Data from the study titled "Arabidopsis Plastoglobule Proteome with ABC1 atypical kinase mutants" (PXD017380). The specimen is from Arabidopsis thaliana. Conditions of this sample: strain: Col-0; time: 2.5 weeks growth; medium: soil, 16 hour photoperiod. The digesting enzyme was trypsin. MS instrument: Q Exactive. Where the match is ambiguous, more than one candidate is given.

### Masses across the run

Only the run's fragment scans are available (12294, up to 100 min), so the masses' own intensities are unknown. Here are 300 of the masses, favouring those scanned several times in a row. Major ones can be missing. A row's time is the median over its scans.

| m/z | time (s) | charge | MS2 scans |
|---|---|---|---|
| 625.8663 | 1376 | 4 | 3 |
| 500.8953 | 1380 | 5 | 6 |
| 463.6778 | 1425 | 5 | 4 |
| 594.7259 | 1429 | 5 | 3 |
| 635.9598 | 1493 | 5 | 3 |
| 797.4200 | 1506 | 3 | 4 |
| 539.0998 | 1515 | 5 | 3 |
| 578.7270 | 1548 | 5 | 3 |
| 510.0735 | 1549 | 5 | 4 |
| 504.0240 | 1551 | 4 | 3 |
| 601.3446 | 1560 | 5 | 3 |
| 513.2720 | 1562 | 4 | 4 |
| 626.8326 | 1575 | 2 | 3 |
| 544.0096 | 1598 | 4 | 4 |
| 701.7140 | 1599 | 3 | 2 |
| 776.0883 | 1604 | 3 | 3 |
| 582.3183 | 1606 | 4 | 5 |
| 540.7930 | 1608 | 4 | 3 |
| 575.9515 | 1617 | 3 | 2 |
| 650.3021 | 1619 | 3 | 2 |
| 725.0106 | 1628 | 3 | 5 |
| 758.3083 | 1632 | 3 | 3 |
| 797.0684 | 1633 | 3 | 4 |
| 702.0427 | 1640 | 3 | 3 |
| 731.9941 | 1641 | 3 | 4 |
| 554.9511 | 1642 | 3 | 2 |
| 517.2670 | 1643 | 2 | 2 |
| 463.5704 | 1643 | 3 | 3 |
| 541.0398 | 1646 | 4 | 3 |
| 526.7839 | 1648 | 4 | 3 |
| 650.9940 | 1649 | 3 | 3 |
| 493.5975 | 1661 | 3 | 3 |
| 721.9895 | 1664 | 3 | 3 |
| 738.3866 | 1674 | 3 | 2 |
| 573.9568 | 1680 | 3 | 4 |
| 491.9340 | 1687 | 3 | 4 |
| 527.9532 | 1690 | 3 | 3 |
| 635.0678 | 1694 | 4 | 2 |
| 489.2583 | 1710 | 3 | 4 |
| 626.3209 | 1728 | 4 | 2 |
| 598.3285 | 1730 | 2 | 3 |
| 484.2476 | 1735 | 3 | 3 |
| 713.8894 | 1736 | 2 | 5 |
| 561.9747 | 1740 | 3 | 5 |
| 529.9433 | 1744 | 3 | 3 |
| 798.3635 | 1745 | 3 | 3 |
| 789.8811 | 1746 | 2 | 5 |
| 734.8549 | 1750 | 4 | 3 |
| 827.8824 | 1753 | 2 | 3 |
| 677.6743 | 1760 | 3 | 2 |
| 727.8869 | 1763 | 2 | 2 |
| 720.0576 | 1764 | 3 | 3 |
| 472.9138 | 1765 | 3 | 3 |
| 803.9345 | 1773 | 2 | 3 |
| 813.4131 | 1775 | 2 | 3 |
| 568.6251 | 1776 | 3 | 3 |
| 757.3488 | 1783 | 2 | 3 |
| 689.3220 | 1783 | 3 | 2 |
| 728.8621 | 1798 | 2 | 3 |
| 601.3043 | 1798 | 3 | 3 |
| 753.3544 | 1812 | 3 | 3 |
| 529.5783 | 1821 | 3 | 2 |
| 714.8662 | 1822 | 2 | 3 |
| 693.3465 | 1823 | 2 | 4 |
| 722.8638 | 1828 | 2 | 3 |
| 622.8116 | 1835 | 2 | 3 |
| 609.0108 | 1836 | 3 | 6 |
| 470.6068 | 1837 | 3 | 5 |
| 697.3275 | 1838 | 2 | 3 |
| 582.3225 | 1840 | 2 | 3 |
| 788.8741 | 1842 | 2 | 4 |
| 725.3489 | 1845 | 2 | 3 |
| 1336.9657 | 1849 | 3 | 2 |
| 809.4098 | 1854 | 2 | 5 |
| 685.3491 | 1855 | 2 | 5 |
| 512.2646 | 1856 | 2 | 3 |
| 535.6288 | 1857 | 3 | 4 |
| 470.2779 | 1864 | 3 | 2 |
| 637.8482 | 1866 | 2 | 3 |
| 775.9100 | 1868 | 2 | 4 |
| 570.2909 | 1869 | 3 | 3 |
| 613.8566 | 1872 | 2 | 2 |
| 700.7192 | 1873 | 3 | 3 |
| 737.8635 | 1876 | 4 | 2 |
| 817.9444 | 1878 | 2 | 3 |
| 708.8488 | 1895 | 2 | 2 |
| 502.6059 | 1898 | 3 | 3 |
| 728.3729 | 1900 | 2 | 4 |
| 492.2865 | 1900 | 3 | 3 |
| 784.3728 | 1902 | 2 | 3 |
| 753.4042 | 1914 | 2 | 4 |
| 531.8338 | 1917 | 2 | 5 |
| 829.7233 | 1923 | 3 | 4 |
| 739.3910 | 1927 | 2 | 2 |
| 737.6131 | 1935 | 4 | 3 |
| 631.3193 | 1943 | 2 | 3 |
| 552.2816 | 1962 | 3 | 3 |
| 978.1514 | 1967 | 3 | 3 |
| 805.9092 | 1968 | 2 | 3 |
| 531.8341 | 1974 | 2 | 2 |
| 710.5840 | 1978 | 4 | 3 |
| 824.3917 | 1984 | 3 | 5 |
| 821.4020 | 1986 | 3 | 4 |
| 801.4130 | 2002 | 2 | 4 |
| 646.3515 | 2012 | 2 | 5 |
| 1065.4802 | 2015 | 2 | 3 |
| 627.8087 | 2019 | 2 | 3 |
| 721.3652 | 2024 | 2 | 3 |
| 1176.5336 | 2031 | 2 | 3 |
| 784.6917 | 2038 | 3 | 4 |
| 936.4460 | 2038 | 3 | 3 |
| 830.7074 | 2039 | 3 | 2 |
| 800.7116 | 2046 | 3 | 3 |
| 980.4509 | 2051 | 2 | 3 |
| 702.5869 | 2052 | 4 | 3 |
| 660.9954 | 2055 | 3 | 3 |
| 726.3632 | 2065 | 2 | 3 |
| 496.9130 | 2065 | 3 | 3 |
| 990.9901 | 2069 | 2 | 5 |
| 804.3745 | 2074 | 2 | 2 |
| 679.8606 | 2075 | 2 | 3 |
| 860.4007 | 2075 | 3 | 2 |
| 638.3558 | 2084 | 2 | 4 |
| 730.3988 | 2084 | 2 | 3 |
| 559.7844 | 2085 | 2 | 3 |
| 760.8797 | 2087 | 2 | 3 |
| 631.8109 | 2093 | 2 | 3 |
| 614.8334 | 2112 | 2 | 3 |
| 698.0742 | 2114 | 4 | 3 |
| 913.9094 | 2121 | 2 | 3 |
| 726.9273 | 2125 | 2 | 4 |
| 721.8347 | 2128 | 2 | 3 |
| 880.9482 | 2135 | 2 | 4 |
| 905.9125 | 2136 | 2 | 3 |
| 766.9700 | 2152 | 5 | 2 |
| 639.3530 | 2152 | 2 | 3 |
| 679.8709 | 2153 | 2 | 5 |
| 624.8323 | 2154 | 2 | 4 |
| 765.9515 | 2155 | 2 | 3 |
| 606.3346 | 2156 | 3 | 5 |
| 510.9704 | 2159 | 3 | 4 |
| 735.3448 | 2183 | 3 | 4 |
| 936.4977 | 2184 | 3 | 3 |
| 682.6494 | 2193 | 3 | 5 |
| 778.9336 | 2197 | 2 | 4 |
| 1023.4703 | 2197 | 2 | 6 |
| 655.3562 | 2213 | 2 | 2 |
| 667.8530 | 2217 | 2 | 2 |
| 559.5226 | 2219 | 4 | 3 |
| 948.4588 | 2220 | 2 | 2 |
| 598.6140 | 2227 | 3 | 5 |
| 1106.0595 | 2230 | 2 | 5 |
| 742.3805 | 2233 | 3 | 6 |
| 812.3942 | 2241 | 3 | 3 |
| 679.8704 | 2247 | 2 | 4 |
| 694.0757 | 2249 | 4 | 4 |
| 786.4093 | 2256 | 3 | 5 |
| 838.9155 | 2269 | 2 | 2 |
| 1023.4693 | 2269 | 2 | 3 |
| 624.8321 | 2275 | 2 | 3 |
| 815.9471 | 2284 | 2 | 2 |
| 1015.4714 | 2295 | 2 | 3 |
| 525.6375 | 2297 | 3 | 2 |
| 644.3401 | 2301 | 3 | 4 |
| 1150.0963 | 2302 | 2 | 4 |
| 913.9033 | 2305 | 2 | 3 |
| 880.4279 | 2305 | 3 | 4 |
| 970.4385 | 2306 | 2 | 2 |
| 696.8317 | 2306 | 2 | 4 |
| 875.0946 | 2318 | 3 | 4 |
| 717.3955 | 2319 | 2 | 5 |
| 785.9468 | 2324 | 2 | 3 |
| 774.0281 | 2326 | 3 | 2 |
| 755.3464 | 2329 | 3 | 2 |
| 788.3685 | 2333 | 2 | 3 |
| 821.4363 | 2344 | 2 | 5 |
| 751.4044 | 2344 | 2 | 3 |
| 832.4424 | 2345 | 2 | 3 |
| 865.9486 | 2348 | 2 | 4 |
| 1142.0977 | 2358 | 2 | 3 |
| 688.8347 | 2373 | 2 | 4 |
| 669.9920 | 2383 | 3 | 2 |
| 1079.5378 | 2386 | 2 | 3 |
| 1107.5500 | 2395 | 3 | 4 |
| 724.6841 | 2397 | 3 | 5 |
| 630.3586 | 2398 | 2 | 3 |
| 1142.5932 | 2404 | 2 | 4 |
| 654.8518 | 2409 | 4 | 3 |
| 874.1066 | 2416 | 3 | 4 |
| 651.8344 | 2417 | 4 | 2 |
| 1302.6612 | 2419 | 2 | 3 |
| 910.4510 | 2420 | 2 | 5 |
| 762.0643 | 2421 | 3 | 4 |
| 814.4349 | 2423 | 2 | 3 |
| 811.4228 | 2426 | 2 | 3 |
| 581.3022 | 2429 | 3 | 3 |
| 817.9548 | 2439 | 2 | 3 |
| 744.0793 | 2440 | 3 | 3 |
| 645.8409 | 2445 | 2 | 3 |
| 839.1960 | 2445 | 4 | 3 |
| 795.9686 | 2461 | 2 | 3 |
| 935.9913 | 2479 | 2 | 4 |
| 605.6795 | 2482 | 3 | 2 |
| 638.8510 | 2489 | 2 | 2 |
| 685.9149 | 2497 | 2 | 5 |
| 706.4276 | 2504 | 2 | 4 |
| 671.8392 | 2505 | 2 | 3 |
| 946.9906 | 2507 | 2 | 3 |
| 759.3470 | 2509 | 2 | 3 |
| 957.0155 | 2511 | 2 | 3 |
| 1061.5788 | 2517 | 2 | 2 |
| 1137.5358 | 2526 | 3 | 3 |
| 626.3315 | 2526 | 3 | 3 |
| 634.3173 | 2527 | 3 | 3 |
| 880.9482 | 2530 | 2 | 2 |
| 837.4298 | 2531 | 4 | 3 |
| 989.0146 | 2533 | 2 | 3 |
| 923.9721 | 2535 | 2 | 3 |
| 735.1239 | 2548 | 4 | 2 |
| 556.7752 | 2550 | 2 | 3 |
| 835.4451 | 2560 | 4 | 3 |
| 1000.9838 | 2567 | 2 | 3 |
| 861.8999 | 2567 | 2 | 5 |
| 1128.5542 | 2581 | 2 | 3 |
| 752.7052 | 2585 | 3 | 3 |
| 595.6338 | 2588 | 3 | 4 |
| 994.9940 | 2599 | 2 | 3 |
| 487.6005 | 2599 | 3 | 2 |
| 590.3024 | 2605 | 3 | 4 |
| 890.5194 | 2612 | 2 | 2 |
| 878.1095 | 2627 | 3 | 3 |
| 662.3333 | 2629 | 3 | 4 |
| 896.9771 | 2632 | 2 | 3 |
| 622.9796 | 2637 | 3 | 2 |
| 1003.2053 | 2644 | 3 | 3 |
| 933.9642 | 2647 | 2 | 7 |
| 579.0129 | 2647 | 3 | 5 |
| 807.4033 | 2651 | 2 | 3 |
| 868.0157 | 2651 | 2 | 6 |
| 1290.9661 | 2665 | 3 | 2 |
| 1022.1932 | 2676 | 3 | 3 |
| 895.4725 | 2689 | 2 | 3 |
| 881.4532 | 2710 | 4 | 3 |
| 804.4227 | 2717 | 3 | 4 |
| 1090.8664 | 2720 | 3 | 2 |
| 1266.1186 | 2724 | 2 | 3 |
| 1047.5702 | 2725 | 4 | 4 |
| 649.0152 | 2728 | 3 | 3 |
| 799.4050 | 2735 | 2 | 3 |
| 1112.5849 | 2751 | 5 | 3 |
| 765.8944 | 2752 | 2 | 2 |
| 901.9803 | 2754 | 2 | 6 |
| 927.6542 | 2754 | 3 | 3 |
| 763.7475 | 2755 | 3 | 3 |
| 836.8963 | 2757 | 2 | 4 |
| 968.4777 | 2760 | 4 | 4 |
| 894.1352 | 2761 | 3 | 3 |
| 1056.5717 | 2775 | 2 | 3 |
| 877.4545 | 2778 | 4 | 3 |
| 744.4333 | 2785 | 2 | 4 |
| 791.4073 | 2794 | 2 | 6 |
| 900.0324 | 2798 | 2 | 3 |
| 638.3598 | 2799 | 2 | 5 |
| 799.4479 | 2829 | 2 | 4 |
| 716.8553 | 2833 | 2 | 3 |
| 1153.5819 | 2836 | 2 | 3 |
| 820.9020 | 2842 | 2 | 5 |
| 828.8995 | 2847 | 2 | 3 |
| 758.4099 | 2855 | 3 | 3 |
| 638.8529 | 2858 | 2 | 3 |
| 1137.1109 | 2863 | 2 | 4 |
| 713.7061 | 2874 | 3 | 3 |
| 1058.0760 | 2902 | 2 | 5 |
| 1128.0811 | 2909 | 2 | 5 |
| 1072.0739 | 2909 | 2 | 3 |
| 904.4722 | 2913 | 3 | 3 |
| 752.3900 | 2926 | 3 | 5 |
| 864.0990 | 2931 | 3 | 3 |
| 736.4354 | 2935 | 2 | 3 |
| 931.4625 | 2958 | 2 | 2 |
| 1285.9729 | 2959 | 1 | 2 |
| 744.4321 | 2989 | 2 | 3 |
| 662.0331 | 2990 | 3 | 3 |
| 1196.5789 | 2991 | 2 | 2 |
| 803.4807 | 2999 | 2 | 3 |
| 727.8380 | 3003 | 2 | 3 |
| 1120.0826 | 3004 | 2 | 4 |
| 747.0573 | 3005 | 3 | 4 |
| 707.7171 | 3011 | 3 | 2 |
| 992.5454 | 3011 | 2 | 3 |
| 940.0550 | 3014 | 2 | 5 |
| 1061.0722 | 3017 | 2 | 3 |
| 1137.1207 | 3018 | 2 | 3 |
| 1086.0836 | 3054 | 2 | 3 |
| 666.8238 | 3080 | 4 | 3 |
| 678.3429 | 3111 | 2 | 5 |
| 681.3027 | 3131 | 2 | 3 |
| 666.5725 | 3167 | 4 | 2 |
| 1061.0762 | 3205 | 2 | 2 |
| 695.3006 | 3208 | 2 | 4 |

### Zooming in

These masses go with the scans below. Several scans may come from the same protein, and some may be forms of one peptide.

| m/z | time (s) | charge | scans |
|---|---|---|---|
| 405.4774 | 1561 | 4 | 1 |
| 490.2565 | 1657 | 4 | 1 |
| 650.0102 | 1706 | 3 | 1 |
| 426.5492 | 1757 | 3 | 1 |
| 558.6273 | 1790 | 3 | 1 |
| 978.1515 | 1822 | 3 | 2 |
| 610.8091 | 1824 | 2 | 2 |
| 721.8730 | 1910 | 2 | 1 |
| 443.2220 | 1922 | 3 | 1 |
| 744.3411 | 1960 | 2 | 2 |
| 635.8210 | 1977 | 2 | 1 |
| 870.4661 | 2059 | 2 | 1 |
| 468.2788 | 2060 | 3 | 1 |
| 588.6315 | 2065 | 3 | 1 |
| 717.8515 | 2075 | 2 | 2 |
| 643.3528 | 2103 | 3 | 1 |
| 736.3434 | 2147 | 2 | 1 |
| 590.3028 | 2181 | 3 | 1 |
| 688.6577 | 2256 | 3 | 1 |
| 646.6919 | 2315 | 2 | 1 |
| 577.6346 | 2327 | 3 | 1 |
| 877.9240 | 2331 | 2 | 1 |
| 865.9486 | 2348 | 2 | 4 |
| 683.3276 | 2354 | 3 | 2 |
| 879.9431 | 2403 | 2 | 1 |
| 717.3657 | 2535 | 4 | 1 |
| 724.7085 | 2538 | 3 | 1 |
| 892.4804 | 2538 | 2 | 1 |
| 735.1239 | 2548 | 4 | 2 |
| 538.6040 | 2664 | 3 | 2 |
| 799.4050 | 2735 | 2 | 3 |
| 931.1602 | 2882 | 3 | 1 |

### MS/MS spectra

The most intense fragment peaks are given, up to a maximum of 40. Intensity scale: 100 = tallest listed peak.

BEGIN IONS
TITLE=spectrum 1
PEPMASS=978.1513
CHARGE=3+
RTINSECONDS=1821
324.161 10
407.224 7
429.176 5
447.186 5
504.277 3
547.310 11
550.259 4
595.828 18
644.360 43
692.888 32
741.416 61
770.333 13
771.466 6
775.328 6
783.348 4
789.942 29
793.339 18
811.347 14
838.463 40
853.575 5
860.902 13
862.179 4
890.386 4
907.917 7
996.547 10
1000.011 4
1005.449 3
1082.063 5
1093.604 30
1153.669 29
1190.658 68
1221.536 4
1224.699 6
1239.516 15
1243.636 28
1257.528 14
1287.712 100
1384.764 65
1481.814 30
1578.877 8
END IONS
Leading candidate: ASSSNPPEPESSSPPPPPPPPQPLASQQK, probability 90%
Ion assignments:
- 429.176: b5-H2O
- 447.186: b5
- 547.310: y10++
- 595.828: y11++
- 644.360: y12++
- 692.888: y13++
- 741.416: y14++
- 770.333: b8
- 789.942: y15++
- 838.463: y16++
- 996.547: y9
- 1082.063: y21++
- 1093.604: y10
- 1190.658: y11
- 1239.516: b13-H2O
- 1243.636: y24++
- 1257.528: b13
- 1287.712: y12
- 1384.764: y13
- 1481.814: y14
- 1578.877: y15

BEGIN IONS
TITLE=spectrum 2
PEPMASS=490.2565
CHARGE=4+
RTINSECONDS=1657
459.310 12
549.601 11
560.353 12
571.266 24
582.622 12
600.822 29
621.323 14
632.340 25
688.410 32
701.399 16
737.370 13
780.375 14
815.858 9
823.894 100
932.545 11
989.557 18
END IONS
Leading candidate: IVVSSC[Propionamide]GHDGPFGATGVKR, probability 70%
Ion assignments:
- 459.310: y4
- 549.601: y16+++
- 560.353: y5
- 582.622: y17+++
- 621.323: y12++
- 688.410: y7
- 780.375: y15++
- 823.894: y16++
- 932.545: y9
- 989.557: y10

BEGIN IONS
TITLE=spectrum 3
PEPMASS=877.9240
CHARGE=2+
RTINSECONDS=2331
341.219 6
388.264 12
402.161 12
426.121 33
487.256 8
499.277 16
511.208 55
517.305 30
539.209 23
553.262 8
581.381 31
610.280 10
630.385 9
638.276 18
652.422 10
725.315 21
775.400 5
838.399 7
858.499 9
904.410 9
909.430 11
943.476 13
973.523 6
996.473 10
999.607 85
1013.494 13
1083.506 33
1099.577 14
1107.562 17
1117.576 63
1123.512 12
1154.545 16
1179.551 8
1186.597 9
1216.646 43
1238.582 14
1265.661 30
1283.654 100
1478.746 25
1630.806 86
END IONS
Leading candidate: SAGADIVGSDDLIEQIK with an aluminium ion in place of three protons (+23.958 Da); the site is not settled, probability 40%
Ion assignments:
- 426.121: b5
- 511.208: a6
- 517.305: y4
- 539.209: b6
- 610.280: a7
- 630.385: y5
- 638.276: b7
- 858.499: y7
- 973.523: y8
- 1099.577: y10-H2O
- 1117.576: y10
- 1216.646: y11

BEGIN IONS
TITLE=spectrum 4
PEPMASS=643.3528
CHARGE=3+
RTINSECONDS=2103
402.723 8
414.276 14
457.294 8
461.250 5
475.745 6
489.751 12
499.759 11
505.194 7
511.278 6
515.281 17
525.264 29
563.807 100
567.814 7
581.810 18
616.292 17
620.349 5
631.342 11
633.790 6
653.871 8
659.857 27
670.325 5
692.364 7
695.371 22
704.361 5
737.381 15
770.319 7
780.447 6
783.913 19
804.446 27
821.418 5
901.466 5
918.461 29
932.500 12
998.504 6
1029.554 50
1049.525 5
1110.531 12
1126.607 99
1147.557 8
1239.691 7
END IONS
Leading candidate: EVLLSM[Oxidation]LPPGAPEQFRK, probability 90%
Ion assignments:
- 402.723: y6++
- 515.281: y9++
- 563.807: y10++
- 620.349: y11++
- 737.381: y13++
- 804.446: y6
- 932.500: y8
- 1029.554: y9
- 1126.607: y10
- 1239.691: y11

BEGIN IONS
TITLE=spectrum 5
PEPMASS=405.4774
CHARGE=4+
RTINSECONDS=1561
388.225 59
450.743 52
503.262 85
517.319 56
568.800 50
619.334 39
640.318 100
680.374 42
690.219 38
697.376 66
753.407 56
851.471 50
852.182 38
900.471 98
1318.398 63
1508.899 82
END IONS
Leading candidate: KPGVTHVFLHDVNR, probability 99%
Ion assignments:
- 388.225: y3
- 450.743: y7++
- 503.262: y4
- 568.800: y9++
- 619.334: y10++
- 640.318: y5
- 697.376: y12++
- 753.407: y6
- 900.471: y7

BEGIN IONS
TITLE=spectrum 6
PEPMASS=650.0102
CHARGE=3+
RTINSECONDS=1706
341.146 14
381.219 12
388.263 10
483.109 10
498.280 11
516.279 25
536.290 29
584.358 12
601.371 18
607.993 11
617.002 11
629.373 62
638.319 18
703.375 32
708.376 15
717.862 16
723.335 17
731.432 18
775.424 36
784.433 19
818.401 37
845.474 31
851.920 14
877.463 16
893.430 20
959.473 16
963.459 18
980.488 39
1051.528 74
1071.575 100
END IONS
Leading candidate: KVNSSIM[Oxidation]TPENTELIQK, probability 90%
Ion assignments:
- 341.146: int PEN
- 388.263: y3
- 516.279: b5
- 536.290: y9++
- 601.371: a6
- 629.373: b6
- 731.432: y6
- 845.474: y7
- 851.920: y15-H2O++
- 877.463: b8
- 1071.575: y9

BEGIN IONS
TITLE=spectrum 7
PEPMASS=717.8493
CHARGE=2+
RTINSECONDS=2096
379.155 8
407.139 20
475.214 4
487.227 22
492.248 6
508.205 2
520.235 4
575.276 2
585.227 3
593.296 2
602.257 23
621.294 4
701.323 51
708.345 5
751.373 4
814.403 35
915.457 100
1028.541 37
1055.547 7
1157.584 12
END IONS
Leading candidate: no reliable match

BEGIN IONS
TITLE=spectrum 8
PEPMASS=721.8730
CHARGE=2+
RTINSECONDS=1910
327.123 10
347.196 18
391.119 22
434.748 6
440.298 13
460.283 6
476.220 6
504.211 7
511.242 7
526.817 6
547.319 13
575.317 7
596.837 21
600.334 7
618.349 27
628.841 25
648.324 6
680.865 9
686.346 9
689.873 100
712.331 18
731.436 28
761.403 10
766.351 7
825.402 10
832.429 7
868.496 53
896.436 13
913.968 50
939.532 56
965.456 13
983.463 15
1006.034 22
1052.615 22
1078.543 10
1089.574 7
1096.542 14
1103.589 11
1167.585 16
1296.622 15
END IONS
Leading candidate: ADGM[Oxidation]IAHLASLAEK, probability 99%
Ion assignments:
- 347.196: y3
- 434.748: y8++
- 460.283: y4
- 476.220: a5
- 504.211: b5
- 526.817: y10++
- 547.319: y5
- 596.837: y12-CH4SO++
- 600.334: y11++
- 618.349: y6
- 628.841: y12++
- 686.346: y13++
- 689.873: prec-CH4SO++
- 731.436: y7
- 761.403: b8-CH4SO
- 825.402: b8
- 868.496: y8
- 896.436: b9
- 939.532: y9
- 965.456: b10-H2O
- 983.463: b10
- 1052.615: y10
- 1078.543: b11-H2O
- 1096.542: b11
- 1103.589: b12-CH4SO
- 1167.585: b12
- 1296.622: b13

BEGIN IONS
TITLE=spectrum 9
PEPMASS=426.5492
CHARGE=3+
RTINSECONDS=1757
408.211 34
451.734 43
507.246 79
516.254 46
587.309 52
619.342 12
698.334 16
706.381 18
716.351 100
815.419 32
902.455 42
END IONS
Leading candidate: FVESVEAH[Carbamidomethyl]FR, probability 70%
Ion assignments:
- 408.211: y6++
- 451.734: y7++
- 507.246: y8-H2O++
- 516.254: y8++
- 587.309: y4
- 698.334: y5-H2O
- 716.351: y5
- 815.419: y6
- 902.455: y7

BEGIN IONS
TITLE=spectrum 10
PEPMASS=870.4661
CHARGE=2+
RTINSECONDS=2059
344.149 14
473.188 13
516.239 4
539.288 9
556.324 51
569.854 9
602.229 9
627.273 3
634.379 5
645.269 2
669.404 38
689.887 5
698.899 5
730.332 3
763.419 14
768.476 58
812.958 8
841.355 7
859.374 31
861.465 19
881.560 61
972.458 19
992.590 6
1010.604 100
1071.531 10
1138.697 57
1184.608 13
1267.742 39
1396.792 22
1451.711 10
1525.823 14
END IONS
Leading candidate: DVEEEKEIVLPNGIR, probability 99%
Ion assignments:
- 344.149: b3
- 473.188: b4
- 539.288: y5-NH3
- 556.324: y5
- 569.854: y10++
- 602.229: b5
- 634.379: y11++
- 669.404: y6
- 689.887: y12-H2O++
- 698.899: y12++
- 730.332: b6
- 763.419: y13++
- 768.476: y7
- 812.958: y14++
- 841.355: b7-H2O
- 859.374: b7
- 861.465: prec-H2O++
- 881.560: y8
- 972.458: b8
- 992.590: y9-H2O
- 1010.604: y9
- 1071.531: b9
- 1138.697: y10
- 1184.608: b10
- 1267.742: y11
- 1396.792: y12
- 1525.823: y13

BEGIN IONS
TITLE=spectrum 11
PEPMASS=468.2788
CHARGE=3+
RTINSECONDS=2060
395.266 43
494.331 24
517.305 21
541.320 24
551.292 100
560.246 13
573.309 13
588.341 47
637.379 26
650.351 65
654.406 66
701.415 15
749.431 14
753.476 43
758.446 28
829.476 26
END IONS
Leading candidate: MKPLALVVGSKPY, probability 90%
Ion assignments:
- 395.266: int PLAL
- 541.320: b5
- 551.292: y5
- 637.379: b6-NH3
- 650.351: y6
- 654.406: b6
- 749.431: y7
- 753.476: b7

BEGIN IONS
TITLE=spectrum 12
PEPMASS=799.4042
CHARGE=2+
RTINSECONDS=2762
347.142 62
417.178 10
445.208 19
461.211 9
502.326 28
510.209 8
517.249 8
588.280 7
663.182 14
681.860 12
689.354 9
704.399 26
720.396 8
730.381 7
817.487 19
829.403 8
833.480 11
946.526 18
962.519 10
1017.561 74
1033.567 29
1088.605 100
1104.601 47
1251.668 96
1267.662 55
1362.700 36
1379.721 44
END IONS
Leading candidate: MTNFASKNKAAQMR, probability 90%
Ion assignments:
- 347.142: b3
- 704.399: y6
- 946.526: y8
- 1033.567: y9
- 1104.601: y10
- 1251.668: y11

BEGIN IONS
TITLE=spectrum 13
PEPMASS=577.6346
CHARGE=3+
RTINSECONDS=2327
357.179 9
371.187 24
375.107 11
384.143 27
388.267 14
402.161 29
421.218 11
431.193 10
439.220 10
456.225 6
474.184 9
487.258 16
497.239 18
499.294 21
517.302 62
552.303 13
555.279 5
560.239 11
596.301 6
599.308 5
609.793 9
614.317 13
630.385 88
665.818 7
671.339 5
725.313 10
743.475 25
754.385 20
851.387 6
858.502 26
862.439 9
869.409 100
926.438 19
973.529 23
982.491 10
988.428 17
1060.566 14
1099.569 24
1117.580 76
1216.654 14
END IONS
Leading candidate: SAGADIVGSDDLIEQIK, probability 99%
Ion assignments:
- 357.179: int GADI
- 402.161: b5
- 487.258: y8++
- 497.239: b6-H2O
- 499.294: y4-H2O
- 517.302: y4
- 596.301: b7-H2O
- 614.317: b7
- 630.385: y5
- 671.339: b8
- 743.475: y6
- 858.502: y7
- 973.529: y8
- 988.428: b11
- 1060.566: y9
- 1099.569: y10-H2O
- 1117.580: y10
- 1216.654: y11

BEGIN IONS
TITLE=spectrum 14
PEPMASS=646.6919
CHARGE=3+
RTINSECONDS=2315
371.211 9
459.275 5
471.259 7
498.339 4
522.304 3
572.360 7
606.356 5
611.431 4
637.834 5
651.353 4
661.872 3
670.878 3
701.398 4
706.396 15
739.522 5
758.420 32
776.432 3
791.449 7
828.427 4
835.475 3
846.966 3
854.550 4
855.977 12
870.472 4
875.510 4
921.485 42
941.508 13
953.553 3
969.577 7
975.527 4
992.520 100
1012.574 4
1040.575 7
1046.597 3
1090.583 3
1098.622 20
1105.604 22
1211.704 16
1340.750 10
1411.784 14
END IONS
Leading candidate: NIEAVAEIEDDKIIIPR, probability 99%
Ion assignments:
- 498.339: y4
- 606.356: y10++
- 611.431: y5
- 661.872: y11-H2O++
- 670.878: y11++
- 706.396: y12++
- 739.522: y6
- 791.449: y14++
- 846.966: y15-H2O++
- 854.550: y7
- 855.977: y15++
- 969.577: y8
- 1098.622: y9
- 1211.704: y10
- 1340.750: y11
- 1411.784: y12
Another precursor seems to contribute: WLAYGEIINGR/2 at m/z 646.35, with b3 371.211, y6 701.398, y7 758.420, y8 921.485, y9 992.520, y10 1105.604

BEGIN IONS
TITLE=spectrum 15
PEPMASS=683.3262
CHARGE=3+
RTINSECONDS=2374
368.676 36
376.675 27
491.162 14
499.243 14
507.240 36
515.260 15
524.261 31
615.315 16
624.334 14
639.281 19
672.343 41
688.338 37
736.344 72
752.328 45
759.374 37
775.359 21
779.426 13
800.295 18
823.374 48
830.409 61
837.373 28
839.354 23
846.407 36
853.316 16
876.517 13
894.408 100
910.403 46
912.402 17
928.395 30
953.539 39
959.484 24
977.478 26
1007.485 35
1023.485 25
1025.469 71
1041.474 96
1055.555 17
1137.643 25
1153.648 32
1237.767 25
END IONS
Leading candidate: GGFM[Oxidation]EFDKLIASPDMM[Oxidation]VK, probability 50%; else GGFM[Oxidation]EFDKLIASPDM[Oxidation]MVK, probability 40%
Too few site-determining ions to place the modification firmly.
Ion assignments (first sequence):
- 368.676: y6++
- 491.162: int PDMM[Oxidation]
- 507.240: y4-NH3
- 524.261: y4
- 639.281: y5
- 672.343: y6-CH4SO
- 736.344: y6
- 759.374: y7-CH4SO
- 800.295: b7
- 823.374: y7
- 830.409: y8-CH4SO
- 894.408: y8
- 928.395: b8
- 977.478: b9-CH4SO
- 1007.485: y9
- 1023.485: b9-H2O
- 1041.474: b9

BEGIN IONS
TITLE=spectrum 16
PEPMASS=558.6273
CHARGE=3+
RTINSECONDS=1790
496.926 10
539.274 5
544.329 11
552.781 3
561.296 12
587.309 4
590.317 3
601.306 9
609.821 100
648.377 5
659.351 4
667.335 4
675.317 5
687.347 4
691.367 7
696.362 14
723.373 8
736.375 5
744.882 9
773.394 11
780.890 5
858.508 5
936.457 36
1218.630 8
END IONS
Leading candidate: LNIDPK[Carbamidomethyl]YNDQQLR, probability 90%
Ion assignments:
- 544.329: y4
- 552.781: y8-NH3++
- 561.296: y8++
- 601.306: y9-NH3++
- 609.821: y9++
- 659.351: y5
- 667.335: y10++
- 675.317: int PK[Carbamidomethyl]YND
- 773.394: y6
- 780.890: y12++
- 936.457: y7
- 1218.630: y9

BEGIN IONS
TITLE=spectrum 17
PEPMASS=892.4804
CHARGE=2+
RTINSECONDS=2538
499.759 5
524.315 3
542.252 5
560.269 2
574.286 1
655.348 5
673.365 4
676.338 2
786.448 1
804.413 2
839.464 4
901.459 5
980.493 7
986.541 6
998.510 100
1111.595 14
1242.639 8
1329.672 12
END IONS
Leading candidate: EVLLSMLPPGAPEQFR, probability 90%
Ion assignments:
- 499.759: y9++
- 524.315: b5-H2O
- 655.348: b6-H2O
- 673.365: b6
- 676.338: y5
- 786.448: b7
- 804.413: y7
- 901.459: y8
- 980.493: y9-H2O
- 998.510: y9
- 1111.595: y10
- 1242.639: y11
- 1329.672: y12

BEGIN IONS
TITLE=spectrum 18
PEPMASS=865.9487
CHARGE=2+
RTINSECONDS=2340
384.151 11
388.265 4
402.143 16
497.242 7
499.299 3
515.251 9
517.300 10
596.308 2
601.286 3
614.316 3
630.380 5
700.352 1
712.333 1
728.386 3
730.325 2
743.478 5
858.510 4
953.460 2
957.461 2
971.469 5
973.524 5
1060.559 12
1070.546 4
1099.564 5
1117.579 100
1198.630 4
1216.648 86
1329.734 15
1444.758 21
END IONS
The same neutral mass as scan 13, in a different charge state and at about the same time. The peaks in common include scan 13's b7, y4, y5, y6, y8, y9, y10 and y11.
Leading candidate: SAGADIVGSDDLIEQIK, probability 99%
Ion assignments:
- 384.151: b5-H2O
- 497.242: b6-H2O
- 515.251: b6
- 517.300: y4
- 596.308: b7-H2O
- 614.316: b7
- 630.380: y5
- 743.478: y6
- 973.524: y8
- 1060.559: y9
- 1099.564: y10-H2O
- 1117.579: y10
- 1198.630: y11-H2O
- 1216.648: y11
- 1329.734: y12
- 1444.758: y13

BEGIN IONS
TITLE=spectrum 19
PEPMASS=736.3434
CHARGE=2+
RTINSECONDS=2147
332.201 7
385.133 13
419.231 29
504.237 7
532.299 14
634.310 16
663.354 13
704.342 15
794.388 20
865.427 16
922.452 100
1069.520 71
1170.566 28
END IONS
Leading candidate: M[Oxidation]GPTFGAMMISGQK, probability 99%
Ion assignments:
- 419.231: y4
- 532.299: y5
- 634.310: y12++
- 663.354: y6
- 704.342: prec-CH4SO++
- 794.388: y7
- 865.427: y8
- 922.452: y9
- 1069.520: y10
- 1170.566: y11

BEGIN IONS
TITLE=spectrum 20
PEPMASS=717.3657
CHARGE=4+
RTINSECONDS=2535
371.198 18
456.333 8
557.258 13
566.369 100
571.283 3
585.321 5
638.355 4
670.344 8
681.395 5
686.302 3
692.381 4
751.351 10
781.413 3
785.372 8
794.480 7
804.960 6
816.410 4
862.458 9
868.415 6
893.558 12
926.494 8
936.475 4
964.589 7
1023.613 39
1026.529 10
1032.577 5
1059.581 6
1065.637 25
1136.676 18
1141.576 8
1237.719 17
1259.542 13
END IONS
Leading candidate: VAAEADLDTEEDLEQTATAVLDPPKPK, probability 99%
Ion assignments:
- 371.198: b4
- 557.258: b6
- 566.369: y5
- 670.344: b7
- 681.395: y6
- 785.372: b8
- 794.480: y7
- 868.415: b9-H2O
- 893.558: y8
- 926.494: y17++
- 964.589: y9
- 1065.637: y10
- 1136.676: y11
- 1237.719: y12
- 1259.542: b12

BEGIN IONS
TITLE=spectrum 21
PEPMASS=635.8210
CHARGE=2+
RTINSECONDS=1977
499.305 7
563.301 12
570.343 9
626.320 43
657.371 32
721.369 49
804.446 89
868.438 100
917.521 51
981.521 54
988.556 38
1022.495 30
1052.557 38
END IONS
Leading candidate: M[Oxidation]AAIFSAAVM[Oxidation]AR, probability 90%
Ion assignments:
- 563.301: y5
- 657.371: y7-CH4SO
- 721.369: y7
- 868.438: y8
- 917.521: y9-CH4SO
- 981.521: y9
- 988.556: y10-CH4SO
- 1052.557: y10

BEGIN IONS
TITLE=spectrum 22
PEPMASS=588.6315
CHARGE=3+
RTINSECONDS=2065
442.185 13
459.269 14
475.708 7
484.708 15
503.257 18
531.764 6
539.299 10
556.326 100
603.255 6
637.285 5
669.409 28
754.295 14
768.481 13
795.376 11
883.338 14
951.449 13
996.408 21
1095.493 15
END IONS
Against scan 10, the neutral mass is about 23.96 Da heavier. The peaks in common include scan 10's y5, y6 and y7. Shifted by that mass: scan 10's b6 to 754.295, b7 to 883.338, b8 to 996.408, b9 to 1095.493.
Leading candidate: DVEEEKEIVLPNGIR with an aluminium ion in place of three protons (+23.958 Da); the site is not settled, probability 90%
Ion assignments:
- 459.269: y4
- 539.299: y5-NH3
- 556.326: y5
- 669.409: y6
- 754.295: b6
- 768.481: y7
- 883.338: b7
- 996.408: b8
- 1095.493: b9

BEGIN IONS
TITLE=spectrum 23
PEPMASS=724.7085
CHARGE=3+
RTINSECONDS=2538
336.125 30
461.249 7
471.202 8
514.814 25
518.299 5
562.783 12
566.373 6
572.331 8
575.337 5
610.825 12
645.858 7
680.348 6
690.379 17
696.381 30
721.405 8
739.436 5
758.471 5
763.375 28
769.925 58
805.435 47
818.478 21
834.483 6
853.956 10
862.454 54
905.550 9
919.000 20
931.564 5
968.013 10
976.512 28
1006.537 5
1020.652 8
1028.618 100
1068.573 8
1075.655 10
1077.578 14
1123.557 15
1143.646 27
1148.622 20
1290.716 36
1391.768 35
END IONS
Leading candidate: GYDLNAFTFDPIKESIVSR, probability 99%
Ion assignments:
- 336.125: b3
- 514.814: y9++
- 572.331: y10++
- 645.858: y11++
- 690.379: y6
- 696.381: y12++
- 769.925: y13++
- 805.435: y14++
- 818.478: y7
- 853.956: y15-NH3++
- 862.454: y15++
- 919.000: y16++
- 931.564: y8
- 968.013: y17-NH3++
- 976.512: y17++
- 1028.618: y9
- 1143.646: y10
- 1290.716: y11
- 1391.768: y12

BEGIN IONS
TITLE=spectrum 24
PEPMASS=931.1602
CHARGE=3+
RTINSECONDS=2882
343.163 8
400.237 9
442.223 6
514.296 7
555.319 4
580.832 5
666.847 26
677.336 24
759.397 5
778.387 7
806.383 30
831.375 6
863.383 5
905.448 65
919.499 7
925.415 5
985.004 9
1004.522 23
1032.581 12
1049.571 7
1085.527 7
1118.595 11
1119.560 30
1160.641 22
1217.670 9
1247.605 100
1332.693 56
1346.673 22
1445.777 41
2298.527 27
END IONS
Leading candidate: DVLNILHNLQGDLVGADVVEYNPQR, probability 90%
Ion assignments:
- 343.163: int VGAD
- 400.237: y3
- 442.223: b4
- 555.319: b5
- 580.832: b10++
- 666.847: b12++
- 677.336: y5
- 806.383: y6
- 905.448: y7
- 919.499: b8
- 1004.522: y8
- 1032.581: b9
- 1119.560: y9
- 1160.641: b10
- 1217.670: b11
- 1247.605: y11
- 1332.693: b12
- 1346.673: y12
- 1445.777: b13

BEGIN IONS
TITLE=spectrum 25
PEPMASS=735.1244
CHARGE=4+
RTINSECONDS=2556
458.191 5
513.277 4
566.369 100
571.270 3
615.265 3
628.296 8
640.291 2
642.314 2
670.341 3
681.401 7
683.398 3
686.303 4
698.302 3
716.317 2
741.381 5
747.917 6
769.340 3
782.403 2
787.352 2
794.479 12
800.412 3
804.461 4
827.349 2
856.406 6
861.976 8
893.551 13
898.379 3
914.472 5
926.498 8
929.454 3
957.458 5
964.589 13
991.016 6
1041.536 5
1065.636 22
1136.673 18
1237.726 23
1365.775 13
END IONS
Compared with scan 20, this peptide measures about 71.03 Da heavier. Shared peaks include that scan's y6, y7, y8, y9, y10, y11, y12 and y17++. Moved by the same mass: scan 20's b6 to 628.296 (b7 here), b7 to 741.381 (b8 here), b8 to 856.406 (b9 here).
Leading candidate: AVAAEADLDTEEDLEQTATAVLDPPKPK, probability 99%
Ion assignments:
- 513.277: b6
- 566.369: y5
- 628.296: b7
- 681.401: y6
- 683.398: y13++
- 741.381: b8
- 747.917: y14++
- 794.479: y7
- 804.461: y15++
- 856.406: b9
- 861.976: y16++
- 893.551: y8
- 926.498: y17++
- 957.458: b10
- 964.589: y9
- 991.016: y18++
- 1041.536: y19++
- 1065.636: y10
- 1136.673: y11
- 1237.726: y12
- 1365.775: y13

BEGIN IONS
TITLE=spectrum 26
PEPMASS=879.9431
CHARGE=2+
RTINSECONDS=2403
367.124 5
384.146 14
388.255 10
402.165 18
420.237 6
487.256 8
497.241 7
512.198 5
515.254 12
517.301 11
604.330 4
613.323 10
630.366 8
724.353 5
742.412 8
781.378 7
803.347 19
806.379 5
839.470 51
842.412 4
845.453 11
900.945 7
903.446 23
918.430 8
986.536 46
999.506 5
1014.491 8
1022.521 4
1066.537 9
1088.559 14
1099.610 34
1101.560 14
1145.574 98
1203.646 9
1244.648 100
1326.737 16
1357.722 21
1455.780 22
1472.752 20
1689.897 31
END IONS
Relative to scan 18, the neutral mass is about 27.99 Da heavier. Recurring here: scan 18's b6 and y4. Shifted by that mass: scan 18's y9 to 1088.559, y10 to 1145.574, y11 to 1244.648, y12 to 1357.722, y13 to 1472.752.
Leading candidate: SAGADIVGS[Formyl]DDLIEQIK, probability 85%
Ion assignments:
- 384.146: b5-H2O
- 388.255: y3
- 402.165: b5
- 487.256: y8++
- 497.241: b6-H2O
- 515.254: b6
- 517.301: y4
- 1088.559: y9
- 1145.574: y10
- 1244.648: y11
- 1357.722: y12
- 1472.752: y13

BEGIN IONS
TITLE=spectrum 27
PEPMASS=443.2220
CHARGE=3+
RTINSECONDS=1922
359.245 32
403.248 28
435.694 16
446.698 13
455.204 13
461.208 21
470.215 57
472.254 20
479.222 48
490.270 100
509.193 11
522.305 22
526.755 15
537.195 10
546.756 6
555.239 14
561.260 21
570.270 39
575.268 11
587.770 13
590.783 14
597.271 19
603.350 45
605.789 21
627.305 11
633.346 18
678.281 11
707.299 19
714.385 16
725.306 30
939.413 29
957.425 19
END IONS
Leading candidate: VASLSNELSVER, carrying an aluminium ion in place of three protons (+23.958 Da) at an undetermined site, probability 40%
Ion assignments:
- 435.694: y7++
- 470.215: y8-H2O++
- 472.254: y4-H2O
- 479.222: y8++
- 490.270: y4
- 526.755: y9-H2O++
- 570.270: y10-H2O++
- 603.350: y5
- 605.789: y11-H2O++
- 707.299: b7-H2O
- 725.306: b7
- 939.413: y8-H2O
- 957.425: y8

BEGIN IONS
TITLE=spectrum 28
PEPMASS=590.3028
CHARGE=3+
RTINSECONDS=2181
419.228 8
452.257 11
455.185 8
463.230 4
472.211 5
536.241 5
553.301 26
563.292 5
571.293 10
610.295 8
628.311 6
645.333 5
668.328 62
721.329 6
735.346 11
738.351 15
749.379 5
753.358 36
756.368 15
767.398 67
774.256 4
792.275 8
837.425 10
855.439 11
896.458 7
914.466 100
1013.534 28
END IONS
Leading candidate: GQVQGTGQVFVDTFGTK, probability 99%
Ion assignments:
- 452.257: y4
- 553.301: y5
- 571.293: b6
- 610.295: b7-H2O
- 628.311: b7
- 668.328: y6
- 738.351: b8-H2O
- 749.379: y7-H2O
- 756.368: b8
- 767.398: y7
- 837.425: b9-H2O
- 855.439: b9
- 896.458: y8-H2O
- 914.466: y8
- 1013.534: y9

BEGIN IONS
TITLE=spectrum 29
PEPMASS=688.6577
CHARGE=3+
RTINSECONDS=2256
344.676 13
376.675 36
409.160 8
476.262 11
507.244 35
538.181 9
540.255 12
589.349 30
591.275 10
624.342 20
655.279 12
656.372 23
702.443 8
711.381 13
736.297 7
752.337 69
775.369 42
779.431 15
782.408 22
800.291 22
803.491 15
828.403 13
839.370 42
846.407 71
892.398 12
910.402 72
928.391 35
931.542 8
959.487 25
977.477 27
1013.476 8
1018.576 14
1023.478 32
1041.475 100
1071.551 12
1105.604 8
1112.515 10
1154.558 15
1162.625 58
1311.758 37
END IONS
Leading candidate: GGFM[Oxidation]EFDKLIASPDMM[Dioxidation]VK, probability 50%; else GGFM[Oxidation]EFDKLIASPDM[Dioxidation]MVK, probability 35%
Too few site-determining ions to place the modification firmly.
Ion assignments (first sequence):
- 376.675: y6++
- 409.160: b4
- 540.255: y4
- 655.279: y5
- 736.297: b7-CH4SO
- 752.337: y6
- 800.291: b7
- 828.403: y14++
- 839.370: y7
- 892.398: y8-H2O
- 910.402: y8
- 928.391: b8
- 977.477: b9-CH4SO
- 1013.476: a9
- 1023.478: y9
- 1041.475: b9
- 1154.558: b10

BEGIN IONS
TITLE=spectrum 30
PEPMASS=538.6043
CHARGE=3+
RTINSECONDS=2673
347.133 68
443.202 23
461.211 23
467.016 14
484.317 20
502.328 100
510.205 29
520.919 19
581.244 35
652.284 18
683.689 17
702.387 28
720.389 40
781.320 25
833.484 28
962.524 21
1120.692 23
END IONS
Leading candidate: MTNFASKNKAAQM[Oxidation]R, probability 40%; else M[Oxidation]TNFASKNKAAQMR, probability 20%
Too few site-determining ions to place the modification firmly.
Ion assignments (first sequence):
- 347.133: b3
- 652.284: b6
- 720.389: y6
- 962.524: y8

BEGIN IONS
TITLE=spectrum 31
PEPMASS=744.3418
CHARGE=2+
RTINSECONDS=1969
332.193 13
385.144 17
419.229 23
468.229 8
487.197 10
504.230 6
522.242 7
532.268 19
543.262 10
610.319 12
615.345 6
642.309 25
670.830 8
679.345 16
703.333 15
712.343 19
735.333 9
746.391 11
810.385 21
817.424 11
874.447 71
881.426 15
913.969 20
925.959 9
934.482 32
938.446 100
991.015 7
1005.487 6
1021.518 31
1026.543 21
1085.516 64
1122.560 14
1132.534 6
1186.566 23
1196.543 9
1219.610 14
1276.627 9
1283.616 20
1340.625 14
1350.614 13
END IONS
Compared with scan 19, this peptide measures about 16.00 Da heavier. The peaks in common include that scan's y4. Shifted by that mass: scan 19's y6 to 679.345, y7 to 810.385, y8 to 881.426, y9 to 938.446, y10 to 1085.516.
Leading candidate: M[Oxidation]GPTFGAMM[Oxidation]ISGQK, probability 95%
Ion assignments:
- 332.193: y3
- 419.229: y4
- 543.262: y10++
- 615.345: y6-CH4SO
- 642.309: y12++
- 670.830: y13++
- 679.345: y6
- 712.343: prec-CH4SO++
- 735.333: prec-H2O++
- 746.391: y7-CH4SO
- 810.385: y7
- 817.424: y8-CH4SO
- 874.447: y9-CH4SO
- 881.426: y8
- 938.446: y9
- 1021.518: y10-CH4SO
- 1085.516: y10
- 1122.560: y11-CH4SO
- 1186.566: y11
- 1219.610: y12-CH4SO
- 1283.616: y12
- 1340.625: y13

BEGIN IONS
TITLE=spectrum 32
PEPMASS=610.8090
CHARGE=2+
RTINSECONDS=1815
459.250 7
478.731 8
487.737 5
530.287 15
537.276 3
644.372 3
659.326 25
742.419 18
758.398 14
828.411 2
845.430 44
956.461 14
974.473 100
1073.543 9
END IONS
Leading candidate: FVESVEAHFR, probability 99%
Ion assignments:
- 459.250: y3
- 478.731: y8-H2O++
- 487.737: y8++
- 530.287: y4
- 537.276: y9++
- 659.326: y5
- 758.398: y6
- 828.411: y7-NH3
- 845.430: y7
- 956.461: y8-H2O
- 974.473: y8
- 1073.543: y9

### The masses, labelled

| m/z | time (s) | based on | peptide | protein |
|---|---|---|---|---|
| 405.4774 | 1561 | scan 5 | KPGVTHVFLHDVNR | AGM1 |
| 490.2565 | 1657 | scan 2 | IVVSSC[Propionamide]GHDGPFGATGVKR (uncertain) | THI1, if the peptide is right |
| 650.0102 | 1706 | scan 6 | KVNSSIM[Oxidation]TPENTELIQK | TGD2 |
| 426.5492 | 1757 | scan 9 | FVESVEAH[Carbamidomethyl]FR (uncertain) | RPL1, if the peptide is right |
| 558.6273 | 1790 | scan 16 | LNIDPK[Carbamidomethyl]YNDQQLR | RPL1 |
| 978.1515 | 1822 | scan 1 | ASSSNPPEPESSSPPPPPPPPQPLASQQK | FKBP17-2 |
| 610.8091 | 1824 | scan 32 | FVESVEAHFR | RPL1 |
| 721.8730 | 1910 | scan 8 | ADGM[Oxidation]IAHLASLAEK | CHLM |
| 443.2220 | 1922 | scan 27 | VASLSNELSVER with an aluminium ion in place of three protons (+23.958 Da) (unlocalised) (only a guess) | GrpE protein homolog (Q9XQC7), if the peptide is right |
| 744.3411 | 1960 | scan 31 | M[Oxidation]GPTFGAMM[Oxidation]ISGQK | THI1 |
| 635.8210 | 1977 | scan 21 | M[Oxidation]AAIFSAAVM[Oxidation]AR | AGM1 |
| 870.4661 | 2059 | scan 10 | DVEEEKEIVLPNGIR | FKBP17-2 |
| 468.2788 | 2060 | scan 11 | MKPLALVVGSKPY | FKBP17-2 |
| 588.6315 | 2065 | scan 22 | DVEEEKEIVLPNGIR with an aluminium ion in place of three protons (+23.958 Da) (unlocalised) | FKBP17-2 |
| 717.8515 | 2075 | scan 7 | unlabelled | - |
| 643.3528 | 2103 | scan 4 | EVLLSM[Oxidation]LPPGAPEQFRK | Beta-carotene isomerase D27-like C-terminal domain-containing protein (A0A5S9WS17) |
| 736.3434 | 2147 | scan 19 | M[Oxidation]GPTFGAMMISGQK | THI1 |
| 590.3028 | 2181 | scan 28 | GQVQGTGQVFVDTFGTK | FKBP17-2 |
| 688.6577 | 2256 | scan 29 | GGFM[Oxidation]EFDKLIASPDMM[Dioxidation]VK (site uncertain) | RPL1 |
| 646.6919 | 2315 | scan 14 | NIEAVAEIEDDKIIIPR | TGD2 |
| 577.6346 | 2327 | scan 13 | SAGADIVGSDDLIEQIK | RPL1 |
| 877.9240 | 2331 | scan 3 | SAGADIVGSDDLIEQIK with an aluminium ion in place of three protons (+23.958 Da); the site is not settled (only a guess) | RPL1, if the peptide is right |
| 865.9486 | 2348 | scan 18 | SAGADIVGSDDLIEQIK | RPL1 |
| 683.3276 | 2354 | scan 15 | GGFM[Oxidation]EFDKLIASPDMM[Oxidation]VK (site uncertain) | RPL1 |
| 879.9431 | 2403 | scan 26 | SAGADIVGS[Formyl]DDLIEQIK | RPL1 |
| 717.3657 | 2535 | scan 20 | VAAEADLDTEEDLEQTATAVLDPPKPK | RPL1 |
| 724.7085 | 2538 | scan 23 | GYDLNAFTFDPIKESIVSR | THI1 |
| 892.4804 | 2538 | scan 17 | EVLLSMLPPGAPEQFR | Beta-carotene isomerase D27-like C-terminal domain-containing protein (A0A5S9WS17) |
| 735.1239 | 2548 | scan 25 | AVAAEADLDTEEDLEQTATAVLDPPKPK | RPL1 |
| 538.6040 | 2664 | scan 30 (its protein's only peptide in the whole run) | MTNFASKNKAAQM[Oxidation]R (only a guess) | SEC1A, if the peptide is right (rests on one peptide) |
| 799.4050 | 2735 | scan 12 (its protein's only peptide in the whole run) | MTNFASKNKAAQMR | SEC1A (rests on one peptide) |
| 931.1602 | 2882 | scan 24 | DVLNILHNLQGDLVGADVVEYNPQR | ARGAH2 |

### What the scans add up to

- Scans 1, 10, 11, 22 and 28: 4 peptides of Peptidyl-prolyl cis-trans isomerase FKBP17-2, chloroplastic (FKBP17-2, Q9LDY5). These scans cover residues 29-57, 112-126, 150-166 and 171-183 of its 247 residues.
- Scans 4 and 17: 2 peptides of Beta-carotene isomerase D27-like C-terminal domain-containing protein (C24_LOCUS5358, A0A5S9WS17). These scans cover residues 102-118 of its 250 residues.
- Scans 5 and 21: 2 peptides of Arabinogalactan O-methyltransferase 1 (AGM1, Q9C7F9). These scans cover residues 216-227 and 231-244 of its 289 residues.
- Scans 6 and 14: 2 peptides of Protein TRIGALACTOSYLDIACYLGLYCEROL 2, chloroplastic (TGD2, Q9LTR2). These scans cover residues 166-182 and 322-338 of its 381 residues.
- Scans 13, 15, 16, 18, 20, 25, 26, 29 and 32: 6 peptides of Large ribosomal subunit protein uL1c (RPL1, Q9LY66). These scans cover residues 71-98, 146-168 and 197-231 of its 346 residues. Scans 3 and 9 may belong here too.
- Scans 19, 23 and 31: 2 peptides of Thiamine thiazole synthase, chloroplastic (THI1, Q38814). These scans cover residues 50-68 and 296-309 of its 349 residues. Scan 2 may belong here too.